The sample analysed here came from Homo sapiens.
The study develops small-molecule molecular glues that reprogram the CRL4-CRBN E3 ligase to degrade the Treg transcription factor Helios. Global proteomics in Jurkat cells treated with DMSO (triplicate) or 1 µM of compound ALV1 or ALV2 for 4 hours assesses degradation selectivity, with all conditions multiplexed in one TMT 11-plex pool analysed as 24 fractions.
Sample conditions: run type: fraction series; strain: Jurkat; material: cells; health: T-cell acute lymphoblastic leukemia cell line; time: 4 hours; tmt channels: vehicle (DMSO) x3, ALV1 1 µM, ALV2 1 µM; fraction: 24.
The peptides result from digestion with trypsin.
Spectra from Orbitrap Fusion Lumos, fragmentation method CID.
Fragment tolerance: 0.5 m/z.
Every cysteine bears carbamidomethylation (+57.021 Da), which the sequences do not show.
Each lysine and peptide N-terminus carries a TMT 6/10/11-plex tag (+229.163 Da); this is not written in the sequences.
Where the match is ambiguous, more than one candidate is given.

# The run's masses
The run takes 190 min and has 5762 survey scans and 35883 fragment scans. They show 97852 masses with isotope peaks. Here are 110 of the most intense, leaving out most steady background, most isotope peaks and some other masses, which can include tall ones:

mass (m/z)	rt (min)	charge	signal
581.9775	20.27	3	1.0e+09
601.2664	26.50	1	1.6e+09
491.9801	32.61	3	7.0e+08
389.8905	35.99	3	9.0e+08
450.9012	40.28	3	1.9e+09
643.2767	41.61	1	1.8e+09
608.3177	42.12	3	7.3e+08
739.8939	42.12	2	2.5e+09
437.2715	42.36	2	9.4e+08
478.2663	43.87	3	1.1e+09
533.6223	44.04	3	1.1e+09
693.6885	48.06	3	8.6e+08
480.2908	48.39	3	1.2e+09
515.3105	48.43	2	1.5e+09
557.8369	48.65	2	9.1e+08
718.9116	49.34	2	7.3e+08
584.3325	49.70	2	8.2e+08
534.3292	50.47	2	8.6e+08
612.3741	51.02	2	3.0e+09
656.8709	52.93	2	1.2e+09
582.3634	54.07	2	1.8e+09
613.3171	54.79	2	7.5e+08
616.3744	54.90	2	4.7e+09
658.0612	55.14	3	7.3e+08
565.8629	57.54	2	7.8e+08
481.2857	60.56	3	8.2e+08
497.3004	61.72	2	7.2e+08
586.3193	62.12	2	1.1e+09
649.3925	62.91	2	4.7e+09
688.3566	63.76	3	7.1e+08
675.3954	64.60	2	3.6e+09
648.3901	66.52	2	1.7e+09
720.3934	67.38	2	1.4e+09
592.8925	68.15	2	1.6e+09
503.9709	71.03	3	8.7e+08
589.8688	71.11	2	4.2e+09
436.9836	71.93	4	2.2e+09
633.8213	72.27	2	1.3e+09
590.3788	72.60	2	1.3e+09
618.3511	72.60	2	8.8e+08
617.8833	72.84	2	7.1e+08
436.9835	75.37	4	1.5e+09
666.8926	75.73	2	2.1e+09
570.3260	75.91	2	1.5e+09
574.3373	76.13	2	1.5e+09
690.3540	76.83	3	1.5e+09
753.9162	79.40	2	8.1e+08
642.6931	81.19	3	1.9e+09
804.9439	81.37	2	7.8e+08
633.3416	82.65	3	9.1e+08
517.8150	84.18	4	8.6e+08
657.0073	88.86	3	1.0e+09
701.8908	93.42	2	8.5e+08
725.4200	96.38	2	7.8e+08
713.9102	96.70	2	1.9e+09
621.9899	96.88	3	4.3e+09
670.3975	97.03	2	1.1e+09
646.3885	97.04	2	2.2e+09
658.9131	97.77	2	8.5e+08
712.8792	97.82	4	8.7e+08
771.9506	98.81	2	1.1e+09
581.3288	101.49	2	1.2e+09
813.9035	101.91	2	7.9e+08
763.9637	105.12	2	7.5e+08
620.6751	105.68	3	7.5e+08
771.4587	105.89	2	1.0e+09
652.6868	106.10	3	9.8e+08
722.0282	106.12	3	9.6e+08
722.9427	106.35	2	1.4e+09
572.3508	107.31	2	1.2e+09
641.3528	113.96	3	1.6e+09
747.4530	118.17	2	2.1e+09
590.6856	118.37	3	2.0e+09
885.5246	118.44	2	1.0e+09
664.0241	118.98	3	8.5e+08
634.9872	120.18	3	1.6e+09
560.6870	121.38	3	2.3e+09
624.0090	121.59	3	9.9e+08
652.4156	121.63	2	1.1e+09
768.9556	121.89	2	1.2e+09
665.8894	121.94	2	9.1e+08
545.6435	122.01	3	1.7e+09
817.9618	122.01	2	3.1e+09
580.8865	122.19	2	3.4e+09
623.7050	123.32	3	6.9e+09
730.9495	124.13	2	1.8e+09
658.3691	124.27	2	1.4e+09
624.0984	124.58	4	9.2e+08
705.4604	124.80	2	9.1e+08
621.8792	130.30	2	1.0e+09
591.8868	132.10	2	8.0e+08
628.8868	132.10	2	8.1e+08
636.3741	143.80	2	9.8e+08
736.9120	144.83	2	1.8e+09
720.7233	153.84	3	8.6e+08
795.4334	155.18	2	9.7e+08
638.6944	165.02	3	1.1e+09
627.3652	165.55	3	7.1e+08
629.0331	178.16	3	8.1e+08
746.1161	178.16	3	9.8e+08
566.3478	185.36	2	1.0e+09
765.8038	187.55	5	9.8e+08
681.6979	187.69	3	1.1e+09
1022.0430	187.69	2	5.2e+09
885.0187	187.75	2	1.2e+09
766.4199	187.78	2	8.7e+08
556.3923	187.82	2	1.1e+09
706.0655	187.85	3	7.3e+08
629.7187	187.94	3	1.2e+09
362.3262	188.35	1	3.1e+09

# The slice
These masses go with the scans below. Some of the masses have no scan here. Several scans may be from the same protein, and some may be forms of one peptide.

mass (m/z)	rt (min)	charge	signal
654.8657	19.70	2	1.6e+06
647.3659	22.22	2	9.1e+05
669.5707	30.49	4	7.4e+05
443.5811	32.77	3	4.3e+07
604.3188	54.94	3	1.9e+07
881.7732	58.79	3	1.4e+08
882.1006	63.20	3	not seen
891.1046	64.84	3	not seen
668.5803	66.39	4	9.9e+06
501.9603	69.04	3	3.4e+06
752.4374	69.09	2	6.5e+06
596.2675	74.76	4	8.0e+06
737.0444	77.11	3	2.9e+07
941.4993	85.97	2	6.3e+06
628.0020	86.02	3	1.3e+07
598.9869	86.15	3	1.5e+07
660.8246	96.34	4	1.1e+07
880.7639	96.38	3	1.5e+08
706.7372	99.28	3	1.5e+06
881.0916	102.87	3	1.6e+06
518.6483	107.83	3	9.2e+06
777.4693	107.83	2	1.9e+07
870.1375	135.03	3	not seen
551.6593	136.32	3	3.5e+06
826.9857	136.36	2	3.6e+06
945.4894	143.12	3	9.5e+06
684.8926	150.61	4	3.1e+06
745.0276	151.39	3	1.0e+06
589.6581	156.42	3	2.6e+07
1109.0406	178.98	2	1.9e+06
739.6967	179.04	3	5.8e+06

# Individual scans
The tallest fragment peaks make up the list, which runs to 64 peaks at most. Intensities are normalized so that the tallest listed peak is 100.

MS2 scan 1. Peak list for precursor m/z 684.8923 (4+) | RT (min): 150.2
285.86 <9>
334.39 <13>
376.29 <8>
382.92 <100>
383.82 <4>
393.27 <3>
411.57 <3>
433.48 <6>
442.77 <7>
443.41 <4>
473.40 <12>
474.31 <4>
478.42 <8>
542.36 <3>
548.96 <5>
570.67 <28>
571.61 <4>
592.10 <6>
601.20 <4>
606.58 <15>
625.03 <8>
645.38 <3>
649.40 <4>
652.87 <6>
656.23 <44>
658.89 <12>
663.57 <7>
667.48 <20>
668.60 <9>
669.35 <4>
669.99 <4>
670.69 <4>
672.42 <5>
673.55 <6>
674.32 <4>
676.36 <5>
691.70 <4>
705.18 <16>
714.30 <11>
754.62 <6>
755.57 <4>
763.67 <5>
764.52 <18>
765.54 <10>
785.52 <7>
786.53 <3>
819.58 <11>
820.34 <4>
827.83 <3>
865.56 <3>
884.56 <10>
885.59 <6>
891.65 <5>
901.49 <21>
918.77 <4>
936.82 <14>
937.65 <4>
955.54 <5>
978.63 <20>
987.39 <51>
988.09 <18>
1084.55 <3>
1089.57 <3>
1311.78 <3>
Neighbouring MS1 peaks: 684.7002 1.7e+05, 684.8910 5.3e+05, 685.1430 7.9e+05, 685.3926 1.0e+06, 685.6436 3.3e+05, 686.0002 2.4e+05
Matched peaks: 376.29 y1+ | 473.40 y2+ | 285.86 y3++ | 667.48 y4+ | 334.39 y4++ | 764.52 y5+ | 382.92 y5++ | 865.56 y6+ | 433.48 y6++ | 714.30 y11++ | 763.67 y12++ | 891.65 y14++ | 672.42 b4+ | 785.52 b5+ | 884.56 b6+ | 955.54 b7+ | 478.42 b7++ | 606.58 b9++ | 656.23 b10++ | 819.58 b13++ | 901.49 b14++ | 936.82 b15++ | 987.39 b16++ | 705.18 y11-H2O++ | 474.31 y2+ isotope | 668.60 y4+ isotope | 765.54 y5+ isotope | 786.53 b5+ isotope | 885.59 b6+ isotope
Best hit: INSQLVAQQVAQQYATPPPPK
Posterior probability: 0.99

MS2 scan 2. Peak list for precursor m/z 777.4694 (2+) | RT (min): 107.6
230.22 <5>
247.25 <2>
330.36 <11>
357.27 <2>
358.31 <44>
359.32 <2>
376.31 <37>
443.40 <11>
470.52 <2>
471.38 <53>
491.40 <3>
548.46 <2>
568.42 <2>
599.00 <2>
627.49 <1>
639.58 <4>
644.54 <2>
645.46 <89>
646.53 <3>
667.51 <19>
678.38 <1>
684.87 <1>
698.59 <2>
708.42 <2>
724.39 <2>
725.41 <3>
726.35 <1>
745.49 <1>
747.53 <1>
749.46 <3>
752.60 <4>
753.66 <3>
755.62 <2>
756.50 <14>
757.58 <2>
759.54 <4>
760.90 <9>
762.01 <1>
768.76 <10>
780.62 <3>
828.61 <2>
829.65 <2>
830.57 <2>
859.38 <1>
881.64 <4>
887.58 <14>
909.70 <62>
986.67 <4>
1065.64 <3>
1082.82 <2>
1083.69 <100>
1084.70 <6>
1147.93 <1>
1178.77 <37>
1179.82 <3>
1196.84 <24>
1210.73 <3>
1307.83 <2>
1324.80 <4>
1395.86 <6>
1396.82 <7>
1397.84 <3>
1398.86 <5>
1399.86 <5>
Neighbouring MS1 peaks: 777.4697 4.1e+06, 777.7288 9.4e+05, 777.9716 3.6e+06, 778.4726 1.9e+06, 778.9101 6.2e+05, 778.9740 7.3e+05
Matched peaks: 376.31 y1+ | 491.40 y2+ | 548.46 y3+ | 645.46 y4+ | 887.58 y6+ | 986.67 y7+ | 1083.69 y8+ | 1196.84 y9+ | 599.00 y9++ | 358.31 b1+ | 471.38 b2+ | 568.42 b3+ | 667.51 b4+ | 780.62 b5+ | 909.70 b6+ | 1178.77 b9+ | 756.50 y5-H2O+ | 1065.64 y8-H2O+ | 330.36 a1+ | 443.40 a2+ | 639.58 a4+ | 752.60 a5+ | 881.64 a6+ | 768.76 p-H2O++ | 646.53 y4+ isotope | 757.58 y5-H2O+ isotope | 1084.70 y8+ isotope
Best hit: QLPVLEPGDK
Posterior probability: 0.99

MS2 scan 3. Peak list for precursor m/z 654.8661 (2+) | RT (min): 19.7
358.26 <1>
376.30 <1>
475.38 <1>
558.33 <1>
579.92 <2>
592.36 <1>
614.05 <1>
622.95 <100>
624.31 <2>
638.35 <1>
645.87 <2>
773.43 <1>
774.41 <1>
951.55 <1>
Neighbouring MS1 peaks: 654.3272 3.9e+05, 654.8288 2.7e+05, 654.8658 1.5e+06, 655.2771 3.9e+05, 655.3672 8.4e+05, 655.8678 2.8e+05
Matched peaks: 376.30 y1+ | 475.38 y2+
Best hit: QAEM[+15.9949]EVK
Posterior probability: 0.90

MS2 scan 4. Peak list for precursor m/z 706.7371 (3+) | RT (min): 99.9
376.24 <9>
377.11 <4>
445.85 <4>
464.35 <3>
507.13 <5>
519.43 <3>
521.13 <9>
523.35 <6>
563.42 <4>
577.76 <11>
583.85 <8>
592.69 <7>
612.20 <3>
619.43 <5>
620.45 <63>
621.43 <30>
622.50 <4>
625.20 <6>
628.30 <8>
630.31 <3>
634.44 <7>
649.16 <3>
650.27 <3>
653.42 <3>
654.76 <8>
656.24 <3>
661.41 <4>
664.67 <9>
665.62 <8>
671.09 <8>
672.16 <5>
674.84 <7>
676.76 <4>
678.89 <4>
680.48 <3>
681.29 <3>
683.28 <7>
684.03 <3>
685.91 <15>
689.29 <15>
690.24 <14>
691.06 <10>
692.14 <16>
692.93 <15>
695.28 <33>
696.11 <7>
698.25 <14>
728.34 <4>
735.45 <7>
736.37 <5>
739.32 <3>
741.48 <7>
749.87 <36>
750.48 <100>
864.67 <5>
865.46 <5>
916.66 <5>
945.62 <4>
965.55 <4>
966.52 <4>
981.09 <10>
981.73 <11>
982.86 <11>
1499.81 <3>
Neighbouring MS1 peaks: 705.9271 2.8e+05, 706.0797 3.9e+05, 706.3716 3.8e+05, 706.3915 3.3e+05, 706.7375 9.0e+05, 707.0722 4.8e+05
Matched peaks: 376.24 y1+ | 523.35 y2+ | 620.45 y3+ | 735.45 y4+ | 864.67 y5+ | 965.55 y6+ | 464.35 b7++ | 521.13 b8++ | 577.76 b9++ | 692.14 b11++ | 749.87 b12++ | 621.43 y3+ isotope
Best hit: AQRPSGTIITEDPFK
Posterior probability: 0.99

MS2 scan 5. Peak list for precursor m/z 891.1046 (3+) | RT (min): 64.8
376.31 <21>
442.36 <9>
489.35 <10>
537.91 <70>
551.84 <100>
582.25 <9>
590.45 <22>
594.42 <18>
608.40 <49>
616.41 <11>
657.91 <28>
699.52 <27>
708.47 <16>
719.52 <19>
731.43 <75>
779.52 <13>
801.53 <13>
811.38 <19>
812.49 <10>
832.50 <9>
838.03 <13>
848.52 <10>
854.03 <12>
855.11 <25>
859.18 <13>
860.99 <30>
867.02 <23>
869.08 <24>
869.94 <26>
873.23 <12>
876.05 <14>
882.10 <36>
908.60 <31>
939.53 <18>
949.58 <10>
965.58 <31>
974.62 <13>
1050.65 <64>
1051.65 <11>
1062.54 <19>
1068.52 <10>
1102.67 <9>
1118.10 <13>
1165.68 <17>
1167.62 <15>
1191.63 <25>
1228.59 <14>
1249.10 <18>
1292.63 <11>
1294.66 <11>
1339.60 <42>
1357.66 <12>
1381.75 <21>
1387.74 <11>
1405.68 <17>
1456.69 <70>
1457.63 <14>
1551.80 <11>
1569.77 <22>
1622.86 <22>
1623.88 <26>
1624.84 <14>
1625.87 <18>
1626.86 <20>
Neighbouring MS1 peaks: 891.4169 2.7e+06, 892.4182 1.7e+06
Matched peaks: 939.53 y8+ | 1068.52 y9+ | 1228.59 y10+ | 1357.66 y11+ | 1456.69 y12+ | 1569.77 y13+ | 854.03 y14++ | 882.10 y15++ | 442.36 b2+ | 708.47 b4+ | 779.52 b5+ | 908.60 b6+ | 965.58 b7+ | 1102.67 b8+ | 551.84 b8++ | 608.40 b9++ | 657.91 b10++ | 867.02 b13++ | 974.62 b15++ | 1118.10 b18++ | 1167.62 b19++ | 1249.10 b20++ | 1457.63 y12+ isotope
Best hit: VLHEAEGHIVT[+27.9949]CETNTGEVYR
Posterior probability: 0.90

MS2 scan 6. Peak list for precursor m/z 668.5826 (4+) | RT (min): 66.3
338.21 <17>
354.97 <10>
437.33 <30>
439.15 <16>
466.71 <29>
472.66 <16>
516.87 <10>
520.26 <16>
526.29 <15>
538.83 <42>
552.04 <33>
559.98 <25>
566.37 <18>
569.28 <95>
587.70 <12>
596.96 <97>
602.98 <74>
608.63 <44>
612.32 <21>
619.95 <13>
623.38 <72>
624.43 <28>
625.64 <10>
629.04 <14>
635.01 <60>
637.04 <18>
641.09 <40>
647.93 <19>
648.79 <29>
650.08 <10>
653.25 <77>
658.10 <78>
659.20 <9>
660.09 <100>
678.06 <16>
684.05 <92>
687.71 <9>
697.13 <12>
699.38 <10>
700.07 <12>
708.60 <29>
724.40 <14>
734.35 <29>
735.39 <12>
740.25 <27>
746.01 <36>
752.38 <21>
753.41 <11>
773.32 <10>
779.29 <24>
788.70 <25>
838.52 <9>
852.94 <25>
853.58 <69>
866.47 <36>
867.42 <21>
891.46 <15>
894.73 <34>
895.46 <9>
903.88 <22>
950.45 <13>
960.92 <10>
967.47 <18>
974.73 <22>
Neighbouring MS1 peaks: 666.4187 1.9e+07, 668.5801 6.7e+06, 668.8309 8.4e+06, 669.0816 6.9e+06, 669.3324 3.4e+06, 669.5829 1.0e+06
Same neutral mass as scan 5, in a different charge state. A modification may sit on another residue here, which would move the fragments between the two sites. Shared peaks include that scan's b8++, b9++ and b10++.
Matched peaks: 338.21 y2+ | 437.33 y3+ | 566.37 y4+ | 623.38 y5+ | 752.38 y6+ | 866.47 y7+ | 967.47 y8+ | 629.04 y10++ | 354.97 b4++ | 552.04 b8++ | 608.63 b9++ | 658.10 b10++ | 788.70 b12++ | 852.94 b13++ | 569.28 b13+++ | 602.98 b14+++ | 641.09 b15+++ | 684.05 b16+++ | 746.01 b18+++ | 950.45 y8-NH3+ | 708.60 b11++ or b4+ | 624.43 y5+ isotope | 753.41 y6+ isotope | 867.42 y7+ isotope
Best hit: VLHEAEGHIVTCETNT[+27.9949]GEVYR
Posterior probability: 0.85

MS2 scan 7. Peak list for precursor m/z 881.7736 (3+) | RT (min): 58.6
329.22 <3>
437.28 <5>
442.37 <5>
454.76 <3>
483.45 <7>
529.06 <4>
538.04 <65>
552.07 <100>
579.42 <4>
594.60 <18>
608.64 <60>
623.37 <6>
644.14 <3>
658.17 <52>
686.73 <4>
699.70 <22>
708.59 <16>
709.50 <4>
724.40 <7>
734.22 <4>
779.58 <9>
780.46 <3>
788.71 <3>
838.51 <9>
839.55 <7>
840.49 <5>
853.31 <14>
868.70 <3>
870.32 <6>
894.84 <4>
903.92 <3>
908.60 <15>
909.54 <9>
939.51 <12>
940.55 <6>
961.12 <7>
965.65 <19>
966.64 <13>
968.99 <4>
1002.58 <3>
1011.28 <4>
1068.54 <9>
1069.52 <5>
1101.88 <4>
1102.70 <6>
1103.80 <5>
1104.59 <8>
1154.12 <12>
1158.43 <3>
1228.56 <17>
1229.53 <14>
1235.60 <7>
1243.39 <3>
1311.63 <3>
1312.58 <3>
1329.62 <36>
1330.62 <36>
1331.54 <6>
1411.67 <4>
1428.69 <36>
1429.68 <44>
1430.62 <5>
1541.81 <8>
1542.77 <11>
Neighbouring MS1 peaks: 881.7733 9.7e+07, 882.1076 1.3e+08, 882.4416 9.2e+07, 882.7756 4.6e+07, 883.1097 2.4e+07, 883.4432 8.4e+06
Against scan 5, the neutral mass is about 27.99 Da lighter. The peaks in common include that scan's b7+, b8+, b8++, b9++, b10++, y8+, y9+ and y10+. Shifted by that mass, divided by the ion's charge: that scan's b13++ to 853.31, y11+ to 1329.62, y12+ to 1428.69, y13+ to 1541.81.
Matched peaks: 437.28 y3+ | 623.37 y5+ | 724.40 y6+ | 838.51 y7+ | 939.51 y8+ | 1068.54 y9+ | 1228.56 y10+ | 1329.62 y11+ | 1428.69 y12+ | 1541.81 y13+ | 868.70 y15++ | 329.22 b1+ | 442.37 b2+ | 579.42 b3+ | 779.58 b5+ | 908.60 b6+ | 454.76 b6++ | 965.65 b7+ | 483.45 b7++ | 1102.70 b8+ | 552.07 b8++ | 608.64 b9++ | 658.17 b10++ | 788.71 b12++ | 853.31 b13++ | 1011.28 b16++ | 1311.63 y11-H2O+ | 1312.58 y11-NH3+ | 1411.67 y12-NH3+ | 699.70 b11-H2O++ | 708.59 b4+ or b11++ | 780.46 b5+ isotope | 909.54 b6+ isotope | 940.55 y8+ isotope | 966.64 b7+ isotope | 1069.52 y9+ isotope | 1229.53 y10+ isotope | 1330.62 y11+ isotope
Best hit: VLHEAEGHIVTCETNTGEVYR
Posterior probability: 0.99

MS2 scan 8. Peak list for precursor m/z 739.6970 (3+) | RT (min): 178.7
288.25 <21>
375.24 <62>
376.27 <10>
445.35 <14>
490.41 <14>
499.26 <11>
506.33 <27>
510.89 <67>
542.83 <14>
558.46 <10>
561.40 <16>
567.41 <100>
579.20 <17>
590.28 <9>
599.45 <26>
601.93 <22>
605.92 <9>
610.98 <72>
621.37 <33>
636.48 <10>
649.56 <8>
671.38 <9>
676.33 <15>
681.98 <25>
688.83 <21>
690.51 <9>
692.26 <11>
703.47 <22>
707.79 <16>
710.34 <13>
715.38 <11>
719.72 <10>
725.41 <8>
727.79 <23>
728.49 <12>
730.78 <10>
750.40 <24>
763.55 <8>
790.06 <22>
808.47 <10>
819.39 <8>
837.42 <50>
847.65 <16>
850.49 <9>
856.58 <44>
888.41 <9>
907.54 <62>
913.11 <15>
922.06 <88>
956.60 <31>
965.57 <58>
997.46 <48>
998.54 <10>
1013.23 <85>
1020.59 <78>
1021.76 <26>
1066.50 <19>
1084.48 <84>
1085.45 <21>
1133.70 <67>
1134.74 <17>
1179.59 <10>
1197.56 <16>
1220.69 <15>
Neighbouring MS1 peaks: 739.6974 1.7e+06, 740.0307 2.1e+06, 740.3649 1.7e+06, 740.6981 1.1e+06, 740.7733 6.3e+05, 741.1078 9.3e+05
Matched peaks: 288.25 y2+ | 375.24 y3+ | 506.33 y4+ | 621.37 y5+ | 750.40 y6+ | 837.42 y7+ | 997.46 y8+ | 499.26 y8++ | 1084.48 y9+ | 542.83 y9++ | 1197.56 y10+ | 599.45 y10++ | 727.79 y13++ | 490.41 b2+ | 561.40 b3+ | 763.55 b5+ | 850.49 b6+ | 907.54 b7+ | 1020.59 b8+ | 1133.70 b9+ | 567.41 b9++ | 1220.69 b10+ | 610.98 b10++ | 856.58 b14++ | 922.06 b15++ | 965.57 b16++ | 819.39 y7-H2O+ | 1066.50 y9-H2O+ | 1179.59 y10-H2O+ | 558.46 b9-H2O++ | 601.93 b10-H2O++ | 681.98 b11-H2O++ | 725.41 b12-H2O++ | 790.06 b13-H2O++ | 847.65 b14-H2O++ | 913.11 b15-H2O++ | 956.60 b16-H2O++ | 1013.23 b17-H2O++ | 376.27 y3+ isotope | 998.54 y8+ isotope | 1021.76 b8+ isotope | 1085.45 y9+ isotope | 1134.74 b9+ isotope
Best hit: FLADSSGLLSCSEDMSIR
Posterior probability: 0.99

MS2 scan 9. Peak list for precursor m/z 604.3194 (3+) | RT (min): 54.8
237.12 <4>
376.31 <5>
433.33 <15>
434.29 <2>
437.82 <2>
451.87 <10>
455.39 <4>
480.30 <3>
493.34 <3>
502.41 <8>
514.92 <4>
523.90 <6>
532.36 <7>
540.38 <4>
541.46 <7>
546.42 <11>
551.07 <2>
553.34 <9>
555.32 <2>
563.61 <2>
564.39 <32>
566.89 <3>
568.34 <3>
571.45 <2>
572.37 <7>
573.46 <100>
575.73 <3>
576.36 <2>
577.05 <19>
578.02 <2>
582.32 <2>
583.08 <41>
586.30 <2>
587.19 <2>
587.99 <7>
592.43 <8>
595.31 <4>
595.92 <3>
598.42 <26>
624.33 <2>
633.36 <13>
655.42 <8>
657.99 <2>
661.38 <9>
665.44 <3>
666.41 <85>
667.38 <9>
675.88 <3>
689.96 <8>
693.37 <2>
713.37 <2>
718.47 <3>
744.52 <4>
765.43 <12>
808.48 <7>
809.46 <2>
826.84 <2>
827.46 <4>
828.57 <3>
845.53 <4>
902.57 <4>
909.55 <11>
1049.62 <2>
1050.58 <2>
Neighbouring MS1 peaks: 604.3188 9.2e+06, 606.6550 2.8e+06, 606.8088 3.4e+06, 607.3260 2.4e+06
Matched peaks: 376.31 y1+ | 433.33 y2+ | 546.42 y3+ | 661.38 y4+ | 808.48 y5+ | 909.55 y6+ | 455.39 y6++ | 523.90 y7++ | 573.46 y8++ | 666.41 b4+ | 765.43 b5+ | 902.57 b6+ | 451.87 b6++ | 502.41 b7++ | 575.73 b8++ | 633.36 b9++ | 689.96 b10++ | 718.47 b11++ | 564.39 y8-H2O++ | 624.33 b9-H2O++ | 598.42 p-H2O+++ | 434.29 y2+ isotope | 667.38 b4+ isotope | 809.46 y5+ isotope
Best hit: SFSDVHTM[+15.9949]DLGK
Posterior probability: 0.99

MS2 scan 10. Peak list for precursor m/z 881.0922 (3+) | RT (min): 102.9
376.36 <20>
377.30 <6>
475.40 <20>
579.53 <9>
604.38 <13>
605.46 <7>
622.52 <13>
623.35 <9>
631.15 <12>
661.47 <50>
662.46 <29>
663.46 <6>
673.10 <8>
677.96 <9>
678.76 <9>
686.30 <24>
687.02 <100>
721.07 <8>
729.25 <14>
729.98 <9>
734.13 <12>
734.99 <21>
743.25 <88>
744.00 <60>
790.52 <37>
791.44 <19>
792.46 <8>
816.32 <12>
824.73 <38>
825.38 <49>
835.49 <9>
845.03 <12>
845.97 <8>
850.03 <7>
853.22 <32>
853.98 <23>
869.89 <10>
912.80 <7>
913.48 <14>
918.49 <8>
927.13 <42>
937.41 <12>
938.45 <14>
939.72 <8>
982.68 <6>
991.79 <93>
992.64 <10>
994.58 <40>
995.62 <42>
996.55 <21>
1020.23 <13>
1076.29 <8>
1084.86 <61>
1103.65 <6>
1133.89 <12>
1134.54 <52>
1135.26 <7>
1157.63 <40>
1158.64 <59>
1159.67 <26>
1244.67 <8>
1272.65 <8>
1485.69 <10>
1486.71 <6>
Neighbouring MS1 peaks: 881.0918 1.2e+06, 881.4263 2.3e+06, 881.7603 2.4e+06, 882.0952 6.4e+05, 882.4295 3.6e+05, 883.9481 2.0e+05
Matched peaks: 376.36 y1+ | 475.40 y2+ | 604.38 y3+ | 661.47 y4+ | 790.52 y5+ | 994.58 y7+ | 1157.63 y8+ | 579.53 y8++ | 622.52 b9++ | 686.30 b10++ | 743.25 b11++ | 824.73 b12++ | 853.22 b13++ | 1133.89 b18++ | 377.30 y1+ isotope | 791.44 y5+ isotope
Best hit: GNHETDN[+0.9840]MNQIYGFEGEVK
Posterior probability: 0.35
Lower-ranked matches: GN[+0.9840]HETDNMNQIYGFEGEVK (confidence 0.30); GNHETDNMN[+0.9840]QIYGFEGEVK (confidence 0.30)

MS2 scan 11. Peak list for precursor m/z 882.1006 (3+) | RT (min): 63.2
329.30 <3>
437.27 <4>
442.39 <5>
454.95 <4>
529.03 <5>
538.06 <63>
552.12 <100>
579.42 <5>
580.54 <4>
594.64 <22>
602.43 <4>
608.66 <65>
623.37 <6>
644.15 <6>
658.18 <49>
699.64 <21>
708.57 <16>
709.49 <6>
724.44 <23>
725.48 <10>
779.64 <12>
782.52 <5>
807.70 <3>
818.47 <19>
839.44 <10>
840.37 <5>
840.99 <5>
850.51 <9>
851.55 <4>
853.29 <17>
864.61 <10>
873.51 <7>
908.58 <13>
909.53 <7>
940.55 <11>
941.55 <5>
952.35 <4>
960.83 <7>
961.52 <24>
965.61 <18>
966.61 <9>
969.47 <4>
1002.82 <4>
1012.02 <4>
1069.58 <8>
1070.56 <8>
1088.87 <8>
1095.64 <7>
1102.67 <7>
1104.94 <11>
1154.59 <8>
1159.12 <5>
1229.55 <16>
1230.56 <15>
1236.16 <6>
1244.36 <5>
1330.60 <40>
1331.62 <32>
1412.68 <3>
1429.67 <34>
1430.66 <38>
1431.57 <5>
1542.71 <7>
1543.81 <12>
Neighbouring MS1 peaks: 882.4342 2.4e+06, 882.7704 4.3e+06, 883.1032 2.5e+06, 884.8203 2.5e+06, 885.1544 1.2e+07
Compared with scan 7, the neutral mass is about 0.98 Da heavier. The peaks in common include that scan's b8+, b8++, b9++, b10++, b13++, y3+, y5+ and y6+.
Matched peaks: 437.27 y3+ | 623.37 y5+ | 724.44 y6+ | 839.44 y7+ | 940.55 y8+ | 1069.58 y9+ | 1229.55 y10+ | 1330.60 y11+ | 1429.67 y12+ | 1542.71 y13+ | 329.30 b1+ | 442.39 b2+ | 579.42 b3+ | 908.58 b6+ | 454.95 b6++ | 965.61 b7+ | 1102.67 b8+ | 552.12 b8++ | 608.66 b9++ | 658.18 b10++ | 853.29 b13++ | 1104.94 b18++ | 1412.68 y12-NH3+ | 699.64 b11-H2O++ | 1095.64 b18-H2O++ | 708.57 b4+ or b11++ | 779.64 b12-H2O++ or b5+ | 725.48 y6+ isotope | 909.53 b6+ isotope | 941.55 y8+ isotope | 966.61 b7+ isotope | 1230.56 y10+ isotope | 1331.62 y11+ isotope
Best hit: VLHEAEGHIVTCETN[+0.9840]TGEVYR
Posterior probability: 0.98

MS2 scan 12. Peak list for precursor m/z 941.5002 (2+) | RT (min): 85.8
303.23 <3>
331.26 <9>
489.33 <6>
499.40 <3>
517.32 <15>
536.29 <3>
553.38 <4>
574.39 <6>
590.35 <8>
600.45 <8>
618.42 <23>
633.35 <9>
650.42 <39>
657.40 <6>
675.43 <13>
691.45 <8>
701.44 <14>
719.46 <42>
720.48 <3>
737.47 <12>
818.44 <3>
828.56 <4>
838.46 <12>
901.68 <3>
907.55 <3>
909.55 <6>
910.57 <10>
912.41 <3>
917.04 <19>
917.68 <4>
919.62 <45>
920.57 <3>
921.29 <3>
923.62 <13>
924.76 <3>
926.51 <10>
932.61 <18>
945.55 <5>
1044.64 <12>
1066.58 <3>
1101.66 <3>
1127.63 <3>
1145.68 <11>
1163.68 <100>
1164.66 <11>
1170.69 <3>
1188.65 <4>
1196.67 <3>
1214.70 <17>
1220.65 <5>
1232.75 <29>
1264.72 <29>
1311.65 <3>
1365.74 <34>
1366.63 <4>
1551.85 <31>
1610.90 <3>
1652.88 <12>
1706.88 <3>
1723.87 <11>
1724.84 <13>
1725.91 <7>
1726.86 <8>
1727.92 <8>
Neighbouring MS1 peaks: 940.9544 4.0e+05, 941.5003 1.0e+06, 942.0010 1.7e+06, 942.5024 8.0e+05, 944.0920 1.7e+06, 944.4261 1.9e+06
Matched peaks: 553.38 y5+ | 650.42 y6+ | 737.47 y7+ | 838.46 y8+ | 1066.58 y10+ | 1163.68 y11+ | 1264.72 y12+ | 1365.74 y13+ | 1551.85 y14+ | 331.26 b1+ | 517.32 b2+ | 618.42 b3+ | 719.46 b4+ | 945.55 b6+ | 1044.64 b7+ | 1145.68 b8+ | 1232.75 b9+ | 1610.90 b13+ | 536.29 y5-NH3+ | 499.40 b2-H2O+ | 600.45 b3-H2O+ | 701.44 b4-H2O+ | 1127.63 b8-H2O+ | 1214.70 b9-H2O+ | 1311.65 b10-H2O+ | 303.23 a1+ | 489.33 a2+ | 590.35 a3+ | 691.45 a4+ | 917.68 a6+ | 932.61 p-H2O++ | 1164.66 y11+ isotope | 1366.63 y13+ isotope
Best hit: TWTTPEVTSPPPSPR
Posterior probability: 0.99

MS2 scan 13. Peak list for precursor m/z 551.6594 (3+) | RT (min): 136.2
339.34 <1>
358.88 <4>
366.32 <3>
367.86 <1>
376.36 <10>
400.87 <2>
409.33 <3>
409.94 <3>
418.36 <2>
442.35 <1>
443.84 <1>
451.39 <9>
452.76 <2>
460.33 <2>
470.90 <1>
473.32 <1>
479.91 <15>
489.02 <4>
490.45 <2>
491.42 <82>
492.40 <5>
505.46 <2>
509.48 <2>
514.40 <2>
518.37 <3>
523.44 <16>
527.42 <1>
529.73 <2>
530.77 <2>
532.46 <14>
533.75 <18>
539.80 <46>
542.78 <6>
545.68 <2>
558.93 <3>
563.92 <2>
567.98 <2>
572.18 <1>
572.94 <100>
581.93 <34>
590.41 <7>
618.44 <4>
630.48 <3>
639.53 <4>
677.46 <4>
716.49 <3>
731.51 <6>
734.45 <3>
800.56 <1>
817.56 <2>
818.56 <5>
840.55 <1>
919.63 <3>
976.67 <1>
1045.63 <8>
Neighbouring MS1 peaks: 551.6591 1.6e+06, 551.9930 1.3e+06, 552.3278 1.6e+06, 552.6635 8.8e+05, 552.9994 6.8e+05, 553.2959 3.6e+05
Matched peaks: 376.36 y1+ | 491.42 y2+ | 677.46 y4+ | 734.45 y5+ | 418.36 y6++ | 518.37 y8++ | 490.45 b2+ | 618.44 b3+ | 731.51 b4+ | 818.56 b5+ | 919.63 b6+ | 489.02 b7++ | 532.46 b8++ | 581.93 b9++ | 716.49 y5-H2O+ | 452.76 y7-H2O++ | 451.39 b6-H2O++ | 479.91 b7-H2O++ | 1045.63 b8-H2O+ | 523.44 b8-H2O++ | 572.94 b9-H2O++ | 492.40 y2+ isotope
Best hit: FLQLSTGSVDK
Posterior probability: 0.99

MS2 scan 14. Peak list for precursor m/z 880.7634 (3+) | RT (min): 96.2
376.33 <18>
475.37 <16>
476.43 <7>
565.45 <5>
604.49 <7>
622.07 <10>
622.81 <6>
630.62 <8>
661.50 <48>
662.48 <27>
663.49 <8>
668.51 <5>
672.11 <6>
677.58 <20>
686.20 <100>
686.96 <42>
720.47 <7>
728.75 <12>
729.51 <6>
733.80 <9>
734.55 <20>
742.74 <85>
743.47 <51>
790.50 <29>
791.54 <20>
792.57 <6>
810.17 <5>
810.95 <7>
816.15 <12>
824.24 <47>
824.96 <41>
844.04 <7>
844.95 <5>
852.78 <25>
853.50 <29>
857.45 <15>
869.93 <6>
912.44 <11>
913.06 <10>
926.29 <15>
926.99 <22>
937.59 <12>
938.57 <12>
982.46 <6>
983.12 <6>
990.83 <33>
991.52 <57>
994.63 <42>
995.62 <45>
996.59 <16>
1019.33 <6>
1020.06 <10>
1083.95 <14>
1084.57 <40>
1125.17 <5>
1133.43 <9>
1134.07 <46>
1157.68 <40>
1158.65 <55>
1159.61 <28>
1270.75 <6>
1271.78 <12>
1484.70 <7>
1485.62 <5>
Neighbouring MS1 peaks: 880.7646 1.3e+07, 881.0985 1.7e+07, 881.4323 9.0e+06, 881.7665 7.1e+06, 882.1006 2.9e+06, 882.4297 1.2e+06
Matched peaks: 376.33 y1+ | 475.37 y2+ | 604.49 y3+ | 661.50 y4+ | 790.50 y5+ | 937.59 y6+ | 994.63 y7+ | 1157.68 y8+ | 1270.75 y9+ | 622.07 b9++ | 686.20 b10++ | 742.74 b11++ | 824.24 b12++ | 852.78 b13++ | 926.29 b14++ | 990.83 b15++ | 1083.95 b17++ | 1133.43 b18++ | 476.43 y2+ isotope | 662.48 y4+ isotope
Best hit: GNHETDNMNQIYGFEGEVK
Posterior probability: 0.99

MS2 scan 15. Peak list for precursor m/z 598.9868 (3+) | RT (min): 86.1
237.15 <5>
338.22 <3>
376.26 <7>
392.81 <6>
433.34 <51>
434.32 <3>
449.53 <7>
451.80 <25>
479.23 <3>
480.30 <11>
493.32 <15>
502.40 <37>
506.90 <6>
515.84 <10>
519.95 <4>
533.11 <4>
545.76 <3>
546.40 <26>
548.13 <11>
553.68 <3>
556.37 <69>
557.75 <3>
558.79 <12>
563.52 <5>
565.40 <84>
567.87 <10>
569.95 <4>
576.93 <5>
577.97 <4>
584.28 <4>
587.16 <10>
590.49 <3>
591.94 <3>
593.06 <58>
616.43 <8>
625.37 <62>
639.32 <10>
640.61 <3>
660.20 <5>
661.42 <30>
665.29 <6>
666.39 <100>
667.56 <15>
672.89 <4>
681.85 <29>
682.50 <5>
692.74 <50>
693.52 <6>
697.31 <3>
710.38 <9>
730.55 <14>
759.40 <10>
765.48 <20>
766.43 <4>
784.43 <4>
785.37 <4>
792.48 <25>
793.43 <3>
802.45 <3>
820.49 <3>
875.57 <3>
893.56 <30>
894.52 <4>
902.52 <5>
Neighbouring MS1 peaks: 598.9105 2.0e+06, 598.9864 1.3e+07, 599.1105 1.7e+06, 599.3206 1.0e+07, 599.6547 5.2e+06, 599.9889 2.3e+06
Compared with scan 9, this peptide measures about 16.00 Da lighter. The peaks in common include scan 9's b5+, b6+, b6++, b7++, y1+, y2+, y3+ and y4+. Moved by the same mass, divided by the ion's charge: scan 9's b8++ to 567.87, b9++ to 625.37, b10++ to 681.85, b11++ to 710.38, y5+ to 792.48.
Matched peaks: 376.26 y1+ | 433.34 y2+ | 546.40 y3+ | 661.42 y4+ | 792.48 y5+ | 893.56 y6+ | 515.84 y7++ | 565.40 y8++ | 765.48 b5+ | 902.52 b6+ | 451.80 b6++ | 502.40 b7++ | 567.87 b8++ | 625.37 b9++ | 681.85 b10++ | 710.38 b11++ | 875.57 y6-H2O+ | 556.37 y8-H2O++ | 493.32 b7-H2O++ | 558.79 b8-H2O++ | 666.39 b4+ or y10++ | 593.06 p-H2O+++ | 434.32 y2+ isotope | 766.43 b5+ isotope | 793.43 y5+ isotope | 894.52 y6+ isotope
Best hit: SFSDVHTMDLGK
Posterior probability: 0.99

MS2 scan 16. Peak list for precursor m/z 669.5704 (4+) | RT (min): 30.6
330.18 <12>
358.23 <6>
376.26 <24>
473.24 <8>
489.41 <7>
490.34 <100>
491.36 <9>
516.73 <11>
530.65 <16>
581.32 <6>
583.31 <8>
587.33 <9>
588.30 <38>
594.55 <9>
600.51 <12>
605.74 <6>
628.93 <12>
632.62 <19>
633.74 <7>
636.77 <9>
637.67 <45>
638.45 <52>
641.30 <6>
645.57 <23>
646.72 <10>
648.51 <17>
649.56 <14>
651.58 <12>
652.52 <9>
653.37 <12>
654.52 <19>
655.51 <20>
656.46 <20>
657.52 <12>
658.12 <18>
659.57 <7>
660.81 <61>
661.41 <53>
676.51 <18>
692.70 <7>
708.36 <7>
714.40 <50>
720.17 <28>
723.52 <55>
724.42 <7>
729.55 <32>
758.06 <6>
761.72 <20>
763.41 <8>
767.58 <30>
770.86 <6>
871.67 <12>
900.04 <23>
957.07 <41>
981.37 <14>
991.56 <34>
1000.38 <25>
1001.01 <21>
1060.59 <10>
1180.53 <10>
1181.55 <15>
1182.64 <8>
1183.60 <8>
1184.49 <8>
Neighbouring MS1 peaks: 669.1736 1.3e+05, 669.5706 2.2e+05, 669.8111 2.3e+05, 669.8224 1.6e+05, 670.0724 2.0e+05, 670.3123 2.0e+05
Matched peaks: 376.26 y1+ | 490.34 y2+ | 676.51 y3+ | 763.41 y4+ | 583.31 b3+ | 770.86 b10++ | 871.67 b12++ | 900.04 b13++ | 600.51 b13+++ | 957.07 b14++ | 638.45 b14+++ | 1000.38 b15++ | 729.55 b16+++ | 358.23 y1-H2O+ | 473.24 y2-NH3+ | 991.56 b15-H2O++ | 491.36 y2+ isotope
Best hit: ESHWEENRNENSGNSWNK
Posterior probability: 0.99

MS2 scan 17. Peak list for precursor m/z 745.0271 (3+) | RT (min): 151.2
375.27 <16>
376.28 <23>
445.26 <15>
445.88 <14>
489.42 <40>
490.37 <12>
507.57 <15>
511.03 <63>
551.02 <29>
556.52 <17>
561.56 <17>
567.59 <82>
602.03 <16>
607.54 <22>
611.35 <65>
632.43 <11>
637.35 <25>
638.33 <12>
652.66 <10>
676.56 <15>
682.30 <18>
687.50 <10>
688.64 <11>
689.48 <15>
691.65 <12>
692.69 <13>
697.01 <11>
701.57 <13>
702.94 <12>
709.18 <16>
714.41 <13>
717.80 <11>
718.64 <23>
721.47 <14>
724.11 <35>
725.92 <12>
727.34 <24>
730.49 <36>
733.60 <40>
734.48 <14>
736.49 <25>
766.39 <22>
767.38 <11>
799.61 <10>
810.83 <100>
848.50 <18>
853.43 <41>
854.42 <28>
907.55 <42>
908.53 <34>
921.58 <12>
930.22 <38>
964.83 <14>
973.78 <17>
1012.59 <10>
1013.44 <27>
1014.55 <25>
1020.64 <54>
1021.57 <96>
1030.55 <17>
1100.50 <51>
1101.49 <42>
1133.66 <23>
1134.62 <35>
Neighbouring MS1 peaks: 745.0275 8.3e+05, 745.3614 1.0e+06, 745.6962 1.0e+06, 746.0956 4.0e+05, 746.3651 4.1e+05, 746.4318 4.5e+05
Relative to scan 8, the neutral mass is about 15.99 Da heavier. The peaks in common include that scan's b3+, b7+, b8+, b9+, b9++ and y3+. Shifted by that mass, divided by the ion's charge: scan 8's b15++ to 930.22, b16++ to 973.78, y5+ to 637.35, y6+ to 766.39, y7+ to 853.43.
Matched peaks: 375.27 y3+ | 637.35 y5+ | 766.39 y6+ | 853.43 y7+ | 1013.44 y8+ | 1100.50 y9+ | 551.02 y9++ | 607.54 y10++ | 692.69 y12++ | 561.56 b3+ | 676.56 b4+ | 907.55 b7+ | 1020.64 b8+ | 1133.66 b9+ | 567.59 b9++ | 930.22 b15++ | 973.78 b16++ | 602.03 b10-H2O++ | 638.33 y5+ isotope | 767.38 y6+ isotope | 854.42 y7+ isotope | 1101.49 y9+ isotope
Best hit: FLADSSGLLSCSEDM[+15.9949]SIR
Posterior probability: 0.99

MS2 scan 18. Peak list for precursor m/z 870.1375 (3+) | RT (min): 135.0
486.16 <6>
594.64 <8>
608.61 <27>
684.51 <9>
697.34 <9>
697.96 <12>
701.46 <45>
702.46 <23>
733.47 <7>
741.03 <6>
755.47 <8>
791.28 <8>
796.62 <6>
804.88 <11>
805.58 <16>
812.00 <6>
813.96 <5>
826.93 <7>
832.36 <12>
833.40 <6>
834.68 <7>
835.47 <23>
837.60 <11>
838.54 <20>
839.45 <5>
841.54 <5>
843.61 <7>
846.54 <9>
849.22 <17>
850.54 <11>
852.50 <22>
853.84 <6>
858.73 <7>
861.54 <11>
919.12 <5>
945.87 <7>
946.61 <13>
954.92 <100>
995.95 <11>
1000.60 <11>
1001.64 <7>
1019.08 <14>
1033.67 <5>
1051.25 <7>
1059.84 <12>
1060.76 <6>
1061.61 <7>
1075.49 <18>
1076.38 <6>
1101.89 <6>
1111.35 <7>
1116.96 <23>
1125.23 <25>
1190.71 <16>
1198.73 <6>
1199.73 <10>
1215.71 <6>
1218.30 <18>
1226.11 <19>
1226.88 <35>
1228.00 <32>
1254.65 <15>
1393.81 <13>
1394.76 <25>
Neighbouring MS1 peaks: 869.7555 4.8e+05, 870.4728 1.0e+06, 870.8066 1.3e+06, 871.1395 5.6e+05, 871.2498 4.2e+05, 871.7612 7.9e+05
Matched peaks: 701.46 y5+ | 1000.60 y8+ | 1199.73 y10+ | 1393.81 y12+ | 697.34 y12++ | 995.95 y17++ | 1059.84 y18++ | 1116.96 y19++ | 733.47 b4+ | 946.61 b6+ | 1215.71 b8+ | 608.61 b8++ | 741.03 b11++ | 804.88 b12++ | 853.84 b13++ | 954.92 b15++ | 1075.49 b17++ | 684.51 y5-NH3+ | 1198.73 b8-NH3+ | 702.46 y5+ isotope | 1001.64 y8+ isotope
Best hit: FNQNVNLRPPAQPSDQLVWR
Posterior probability: 0.99

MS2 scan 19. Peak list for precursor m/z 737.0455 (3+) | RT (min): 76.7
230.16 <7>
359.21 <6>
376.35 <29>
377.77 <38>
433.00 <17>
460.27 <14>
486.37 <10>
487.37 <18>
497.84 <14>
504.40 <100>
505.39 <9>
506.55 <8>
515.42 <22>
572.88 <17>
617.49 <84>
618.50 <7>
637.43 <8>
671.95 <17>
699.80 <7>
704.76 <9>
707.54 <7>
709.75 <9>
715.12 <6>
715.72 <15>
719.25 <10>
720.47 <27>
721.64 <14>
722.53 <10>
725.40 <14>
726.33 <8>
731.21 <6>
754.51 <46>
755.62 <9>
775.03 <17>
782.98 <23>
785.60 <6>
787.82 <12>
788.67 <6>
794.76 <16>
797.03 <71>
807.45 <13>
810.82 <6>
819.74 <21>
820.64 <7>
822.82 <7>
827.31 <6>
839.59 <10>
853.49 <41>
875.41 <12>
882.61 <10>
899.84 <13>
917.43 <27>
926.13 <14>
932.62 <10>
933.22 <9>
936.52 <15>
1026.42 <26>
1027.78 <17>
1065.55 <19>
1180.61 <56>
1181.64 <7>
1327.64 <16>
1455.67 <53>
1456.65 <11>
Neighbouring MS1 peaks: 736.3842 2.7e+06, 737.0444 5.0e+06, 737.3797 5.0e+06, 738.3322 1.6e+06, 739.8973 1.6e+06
Matched peaks: 376.35 y1+ | 504.40 y2+ | 617.49 y3+ | 754.51 y4+ | 377.77 y4++ | 882.61 y5+ | 515.42 y6++ | 572.88 y7++ | 637.43 y8++ | 827.31 y11++ | 875.41 y12++ | 926.13 y13++ | 460.27 b2+ | 720.47 b4+ | 807.45 b5+ | 936.52 b6+ | 1065.55 b7+ | 1180.61 b8+ | 1327.64 b9+ | 1455.67 b10+ | 797.03 b11++ | 853.49 b12++ | 486.37 y2-H2O+ | 487.37 y2-NH3+ | 731.21 p-H2O+++ | 505.39 y2+ isotope | 618.50 y3+ isotope | 721.64 b4+ isotope | 755.62 y4+ isotope | 1181.64 b8+ isotope | 1456.65 b10+ isotope
Best hit: ETPYSEEDFQHLQK
Posterior probability: 0.99

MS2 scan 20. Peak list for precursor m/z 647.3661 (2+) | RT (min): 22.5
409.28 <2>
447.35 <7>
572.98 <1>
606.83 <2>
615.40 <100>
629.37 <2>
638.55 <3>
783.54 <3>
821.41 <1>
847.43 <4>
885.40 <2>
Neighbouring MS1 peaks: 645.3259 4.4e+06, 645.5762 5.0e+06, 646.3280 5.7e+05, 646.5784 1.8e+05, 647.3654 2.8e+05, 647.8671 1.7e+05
Matched peaks: 447.35 y2+ | 847.43 b5+ | 638.55 p-H2O++
Best hit: M[+15.9949]QINDAK
Posterior probability: 0.60

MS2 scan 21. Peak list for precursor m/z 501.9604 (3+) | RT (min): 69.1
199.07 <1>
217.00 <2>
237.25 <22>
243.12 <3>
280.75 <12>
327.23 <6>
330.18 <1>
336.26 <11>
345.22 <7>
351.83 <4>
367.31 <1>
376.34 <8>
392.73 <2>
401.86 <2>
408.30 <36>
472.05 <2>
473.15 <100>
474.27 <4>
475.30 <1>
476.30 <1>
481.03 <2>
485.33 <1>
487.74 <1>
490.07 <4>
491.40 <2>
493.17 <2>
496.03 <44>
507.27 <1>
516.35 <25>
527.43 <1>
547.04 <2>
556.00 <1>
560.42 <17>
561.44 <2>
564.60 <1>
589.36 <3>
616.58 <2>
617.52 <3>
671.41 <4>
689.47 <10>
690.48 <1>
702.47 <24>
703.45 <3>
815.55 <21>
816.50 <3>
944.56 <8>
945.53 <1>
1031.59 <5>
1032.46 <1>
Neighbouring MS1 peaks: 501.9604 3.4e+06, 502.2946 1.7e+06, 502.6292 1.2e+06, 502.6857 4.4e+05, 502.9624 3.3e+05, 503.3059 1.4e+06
Matched peaks: 376.34 y1+ | 237.25 y2++ | 560.42 y3+ | 280.75 y3++ | 689.47 y4+ | 345.22 y4++ | 401.86 y5++ | 589.36 b3+ | 702.47 b4+ | 351.83 b4++ | 815.55 b5+ | 408.30 b5++ | 944.56 b6+ | 473.15 b6++ | 1031.59 b7+ | 516.35 b7++ | 671.41 y4-H2O+ | 336.26 y4-H2O++ | 392.73 y5-H2O++ | 496.03 p-H2O+++ | 690.48 y4+ isotope | 703.45 b4+ isotope | 816.50 b5+ isotope | 945.53 b6+ isotope | 1032.46 b7+ isotope
Best hit: TEELIESPK
Posterior probability: 0.99

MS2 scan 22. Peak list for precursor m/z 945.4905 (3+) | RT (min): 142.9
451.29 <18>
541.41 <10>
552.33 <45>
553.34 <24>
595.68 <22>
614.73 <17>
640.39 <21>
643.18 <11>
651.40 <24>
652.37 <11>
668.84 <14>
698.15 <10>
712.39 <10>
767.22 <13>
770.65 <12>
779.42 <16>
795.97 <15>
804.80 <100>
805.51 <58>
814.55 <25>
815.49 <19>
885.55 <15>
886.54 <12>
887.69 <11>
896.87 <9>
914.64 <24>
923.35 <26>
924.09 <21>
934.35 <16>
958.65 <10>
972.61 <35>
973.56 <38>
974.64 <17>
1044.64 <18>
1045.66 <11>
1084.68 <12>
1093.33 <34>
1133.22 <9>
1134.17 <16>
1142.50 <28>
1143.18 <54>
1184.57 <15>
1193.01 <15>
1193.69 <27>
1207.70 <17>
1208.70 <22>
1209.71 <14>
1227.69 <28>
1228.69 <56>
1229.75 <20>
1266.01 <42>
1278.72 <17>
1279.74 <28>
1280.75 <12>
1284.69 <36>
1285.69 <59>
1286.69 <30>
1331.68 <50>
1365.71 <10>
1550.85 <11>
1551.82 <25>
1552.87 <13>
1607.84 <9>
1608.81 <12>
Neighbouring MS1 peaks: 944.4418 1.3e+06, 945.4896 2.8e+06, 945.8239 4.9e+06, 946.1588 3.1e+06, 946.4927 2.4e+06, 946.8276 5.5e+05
Matched peaks: 451.29 y3+ | 552.33 y4+ | 651.40 y5+ | 885.55 y7+ | 972.61 y8+ | 1227.69 y11+ | 1284.69 y12+ | 643.18 y12++ | 541.41 b3+ | 1044.64 b8+ | 1207.70 b9+ | 1278.72 b10+ | 1550.85 b13+ | 1607.84 b14+ | 804.80 b14++ | 805.51 y16-H2O++ | 1133.22 b21-H2O++ | 814.55 y6+ or y16++ | 652.37 y5+ isotope | 1045.66 b8+ isotope
Best hit: VVINNSTSYAGSQGPSASAYVTYIR
Posterior probability: 0.99

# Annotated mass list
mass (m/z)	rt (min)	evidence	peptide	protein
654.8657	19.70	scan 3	QAEM[+15.9949]EVK	UBXN4
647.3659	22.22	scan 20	M[+15.9949]QINDAK (uncertain)	MPHOSPH10, if the peptide is right
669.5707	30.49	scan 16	ESHWEENRNENSGNSWNK	SCAF11
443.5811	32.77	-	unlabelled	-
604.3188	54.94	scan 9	SFSDVHTM[+15.9949]DLGK	RABEPK
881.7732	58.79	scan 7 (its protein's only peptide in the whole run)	VLHEAEGHIVTCETNTGEVYR	SNRPD3 (rests on one peptide)
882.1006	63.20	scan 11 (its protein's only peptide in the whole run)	VLHEAEGHIVTCETN[+0.9840]TGEVYR	SNRPD3 (rests on one peptide)
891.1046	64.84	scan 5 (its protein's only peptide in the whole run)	VLHEAEGHIVT[+27.9949]CETNTGEVYR	SNRPD3 (rests on one peptide)
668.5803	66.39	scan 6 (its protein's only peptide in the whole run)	VLHEAEGHIVTCETNT[+27.9949]GEVYR	SNRPD3 (rests on one peptide)
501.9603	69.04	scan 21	TEELIESPK	SCAF11
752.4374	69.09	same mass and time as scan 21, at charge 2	TEELIESPK	SCAF11
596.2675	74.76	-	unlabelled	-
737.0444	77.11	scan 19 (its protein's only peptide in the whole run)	ETPYSEEDFQHLQK	MIS12 (rests on one peptide)
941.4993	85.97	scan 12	TWTTPEVTSPPPSPR	RABEPK
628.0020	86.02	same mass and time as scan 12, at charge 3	TWTTPEVTSPPPSPR	RABEPK
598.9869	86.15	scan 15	SFSDVHTMDLGK	RABEPK
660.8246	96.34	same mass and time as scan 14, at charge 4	GNHETDNMNQIYGFEGEVK	PPP5C
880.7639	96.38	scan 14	GNHETDNMNQIYGFEGEVK	PPP5C
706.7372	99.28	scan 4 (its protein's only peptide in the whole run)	AQRPSGTIITEDPFK	ZRANB1 (rests on one peptide)
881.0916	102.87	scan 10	GNHETDN[+0.9840]MNQIYGFEGEVK (site uncertain)	PPP5C
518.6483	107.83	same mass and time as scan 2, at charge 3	QLPVLEPGDK	RABEPK
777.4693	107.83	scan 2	QLPVLEPGDK	RABEPK
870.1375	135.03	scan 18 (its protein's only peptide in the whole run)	FNQNVNLRPPAQPSDQLVWR	PLA2G6 (rests on one peptide)
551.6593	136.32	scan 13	FLQLSTGSVDK	CNOT4
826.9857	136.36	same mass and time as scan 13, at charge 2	FLQLSTGSVDK	CNOT4
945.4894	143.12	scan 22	VVINNSTSYAGSQGPSASAYVTYIR	CNOT4
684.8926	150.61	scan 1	INSQLVAQQVAQQYATPPPPK	RYBP
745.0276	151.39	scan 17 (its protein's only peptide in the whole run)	FLADSSGLLSCSEDM[+15.9949]SIR	TAF5L (rests on one peptide)
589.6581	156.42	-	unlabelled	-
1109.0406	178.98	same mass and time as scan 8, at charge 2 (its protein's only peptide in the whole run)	FLADSSGLLSCSEDMSIR	TAF5L (rests on one peptide)
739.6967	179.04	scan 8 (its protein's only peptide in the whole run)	FLADSSGLLSCSEDMSIR	TAF5L (rests on one peptide)

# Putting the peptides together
- Scans 2, 9, 12 and 15: 3 peptides of Rab9 effector protein with kelch motifs (RABEPK, Q7Z6M1). These scans cover residues 3-12, 61-72 and 125-139 of its 372 residues.
- Scans 13 and 22: 2 peptides of CCR4-NOT transcription complex subunit 4 (CNOT4, O95628). These scans cover residues 141-165 and 251-261 of its 575 residues.
- Scans 16 and 21: 2 peptides of Protein SCAF11 (SCAF11, Q99590). These scans cover residues 602-610 and 1044-1061 of its 1463 residues.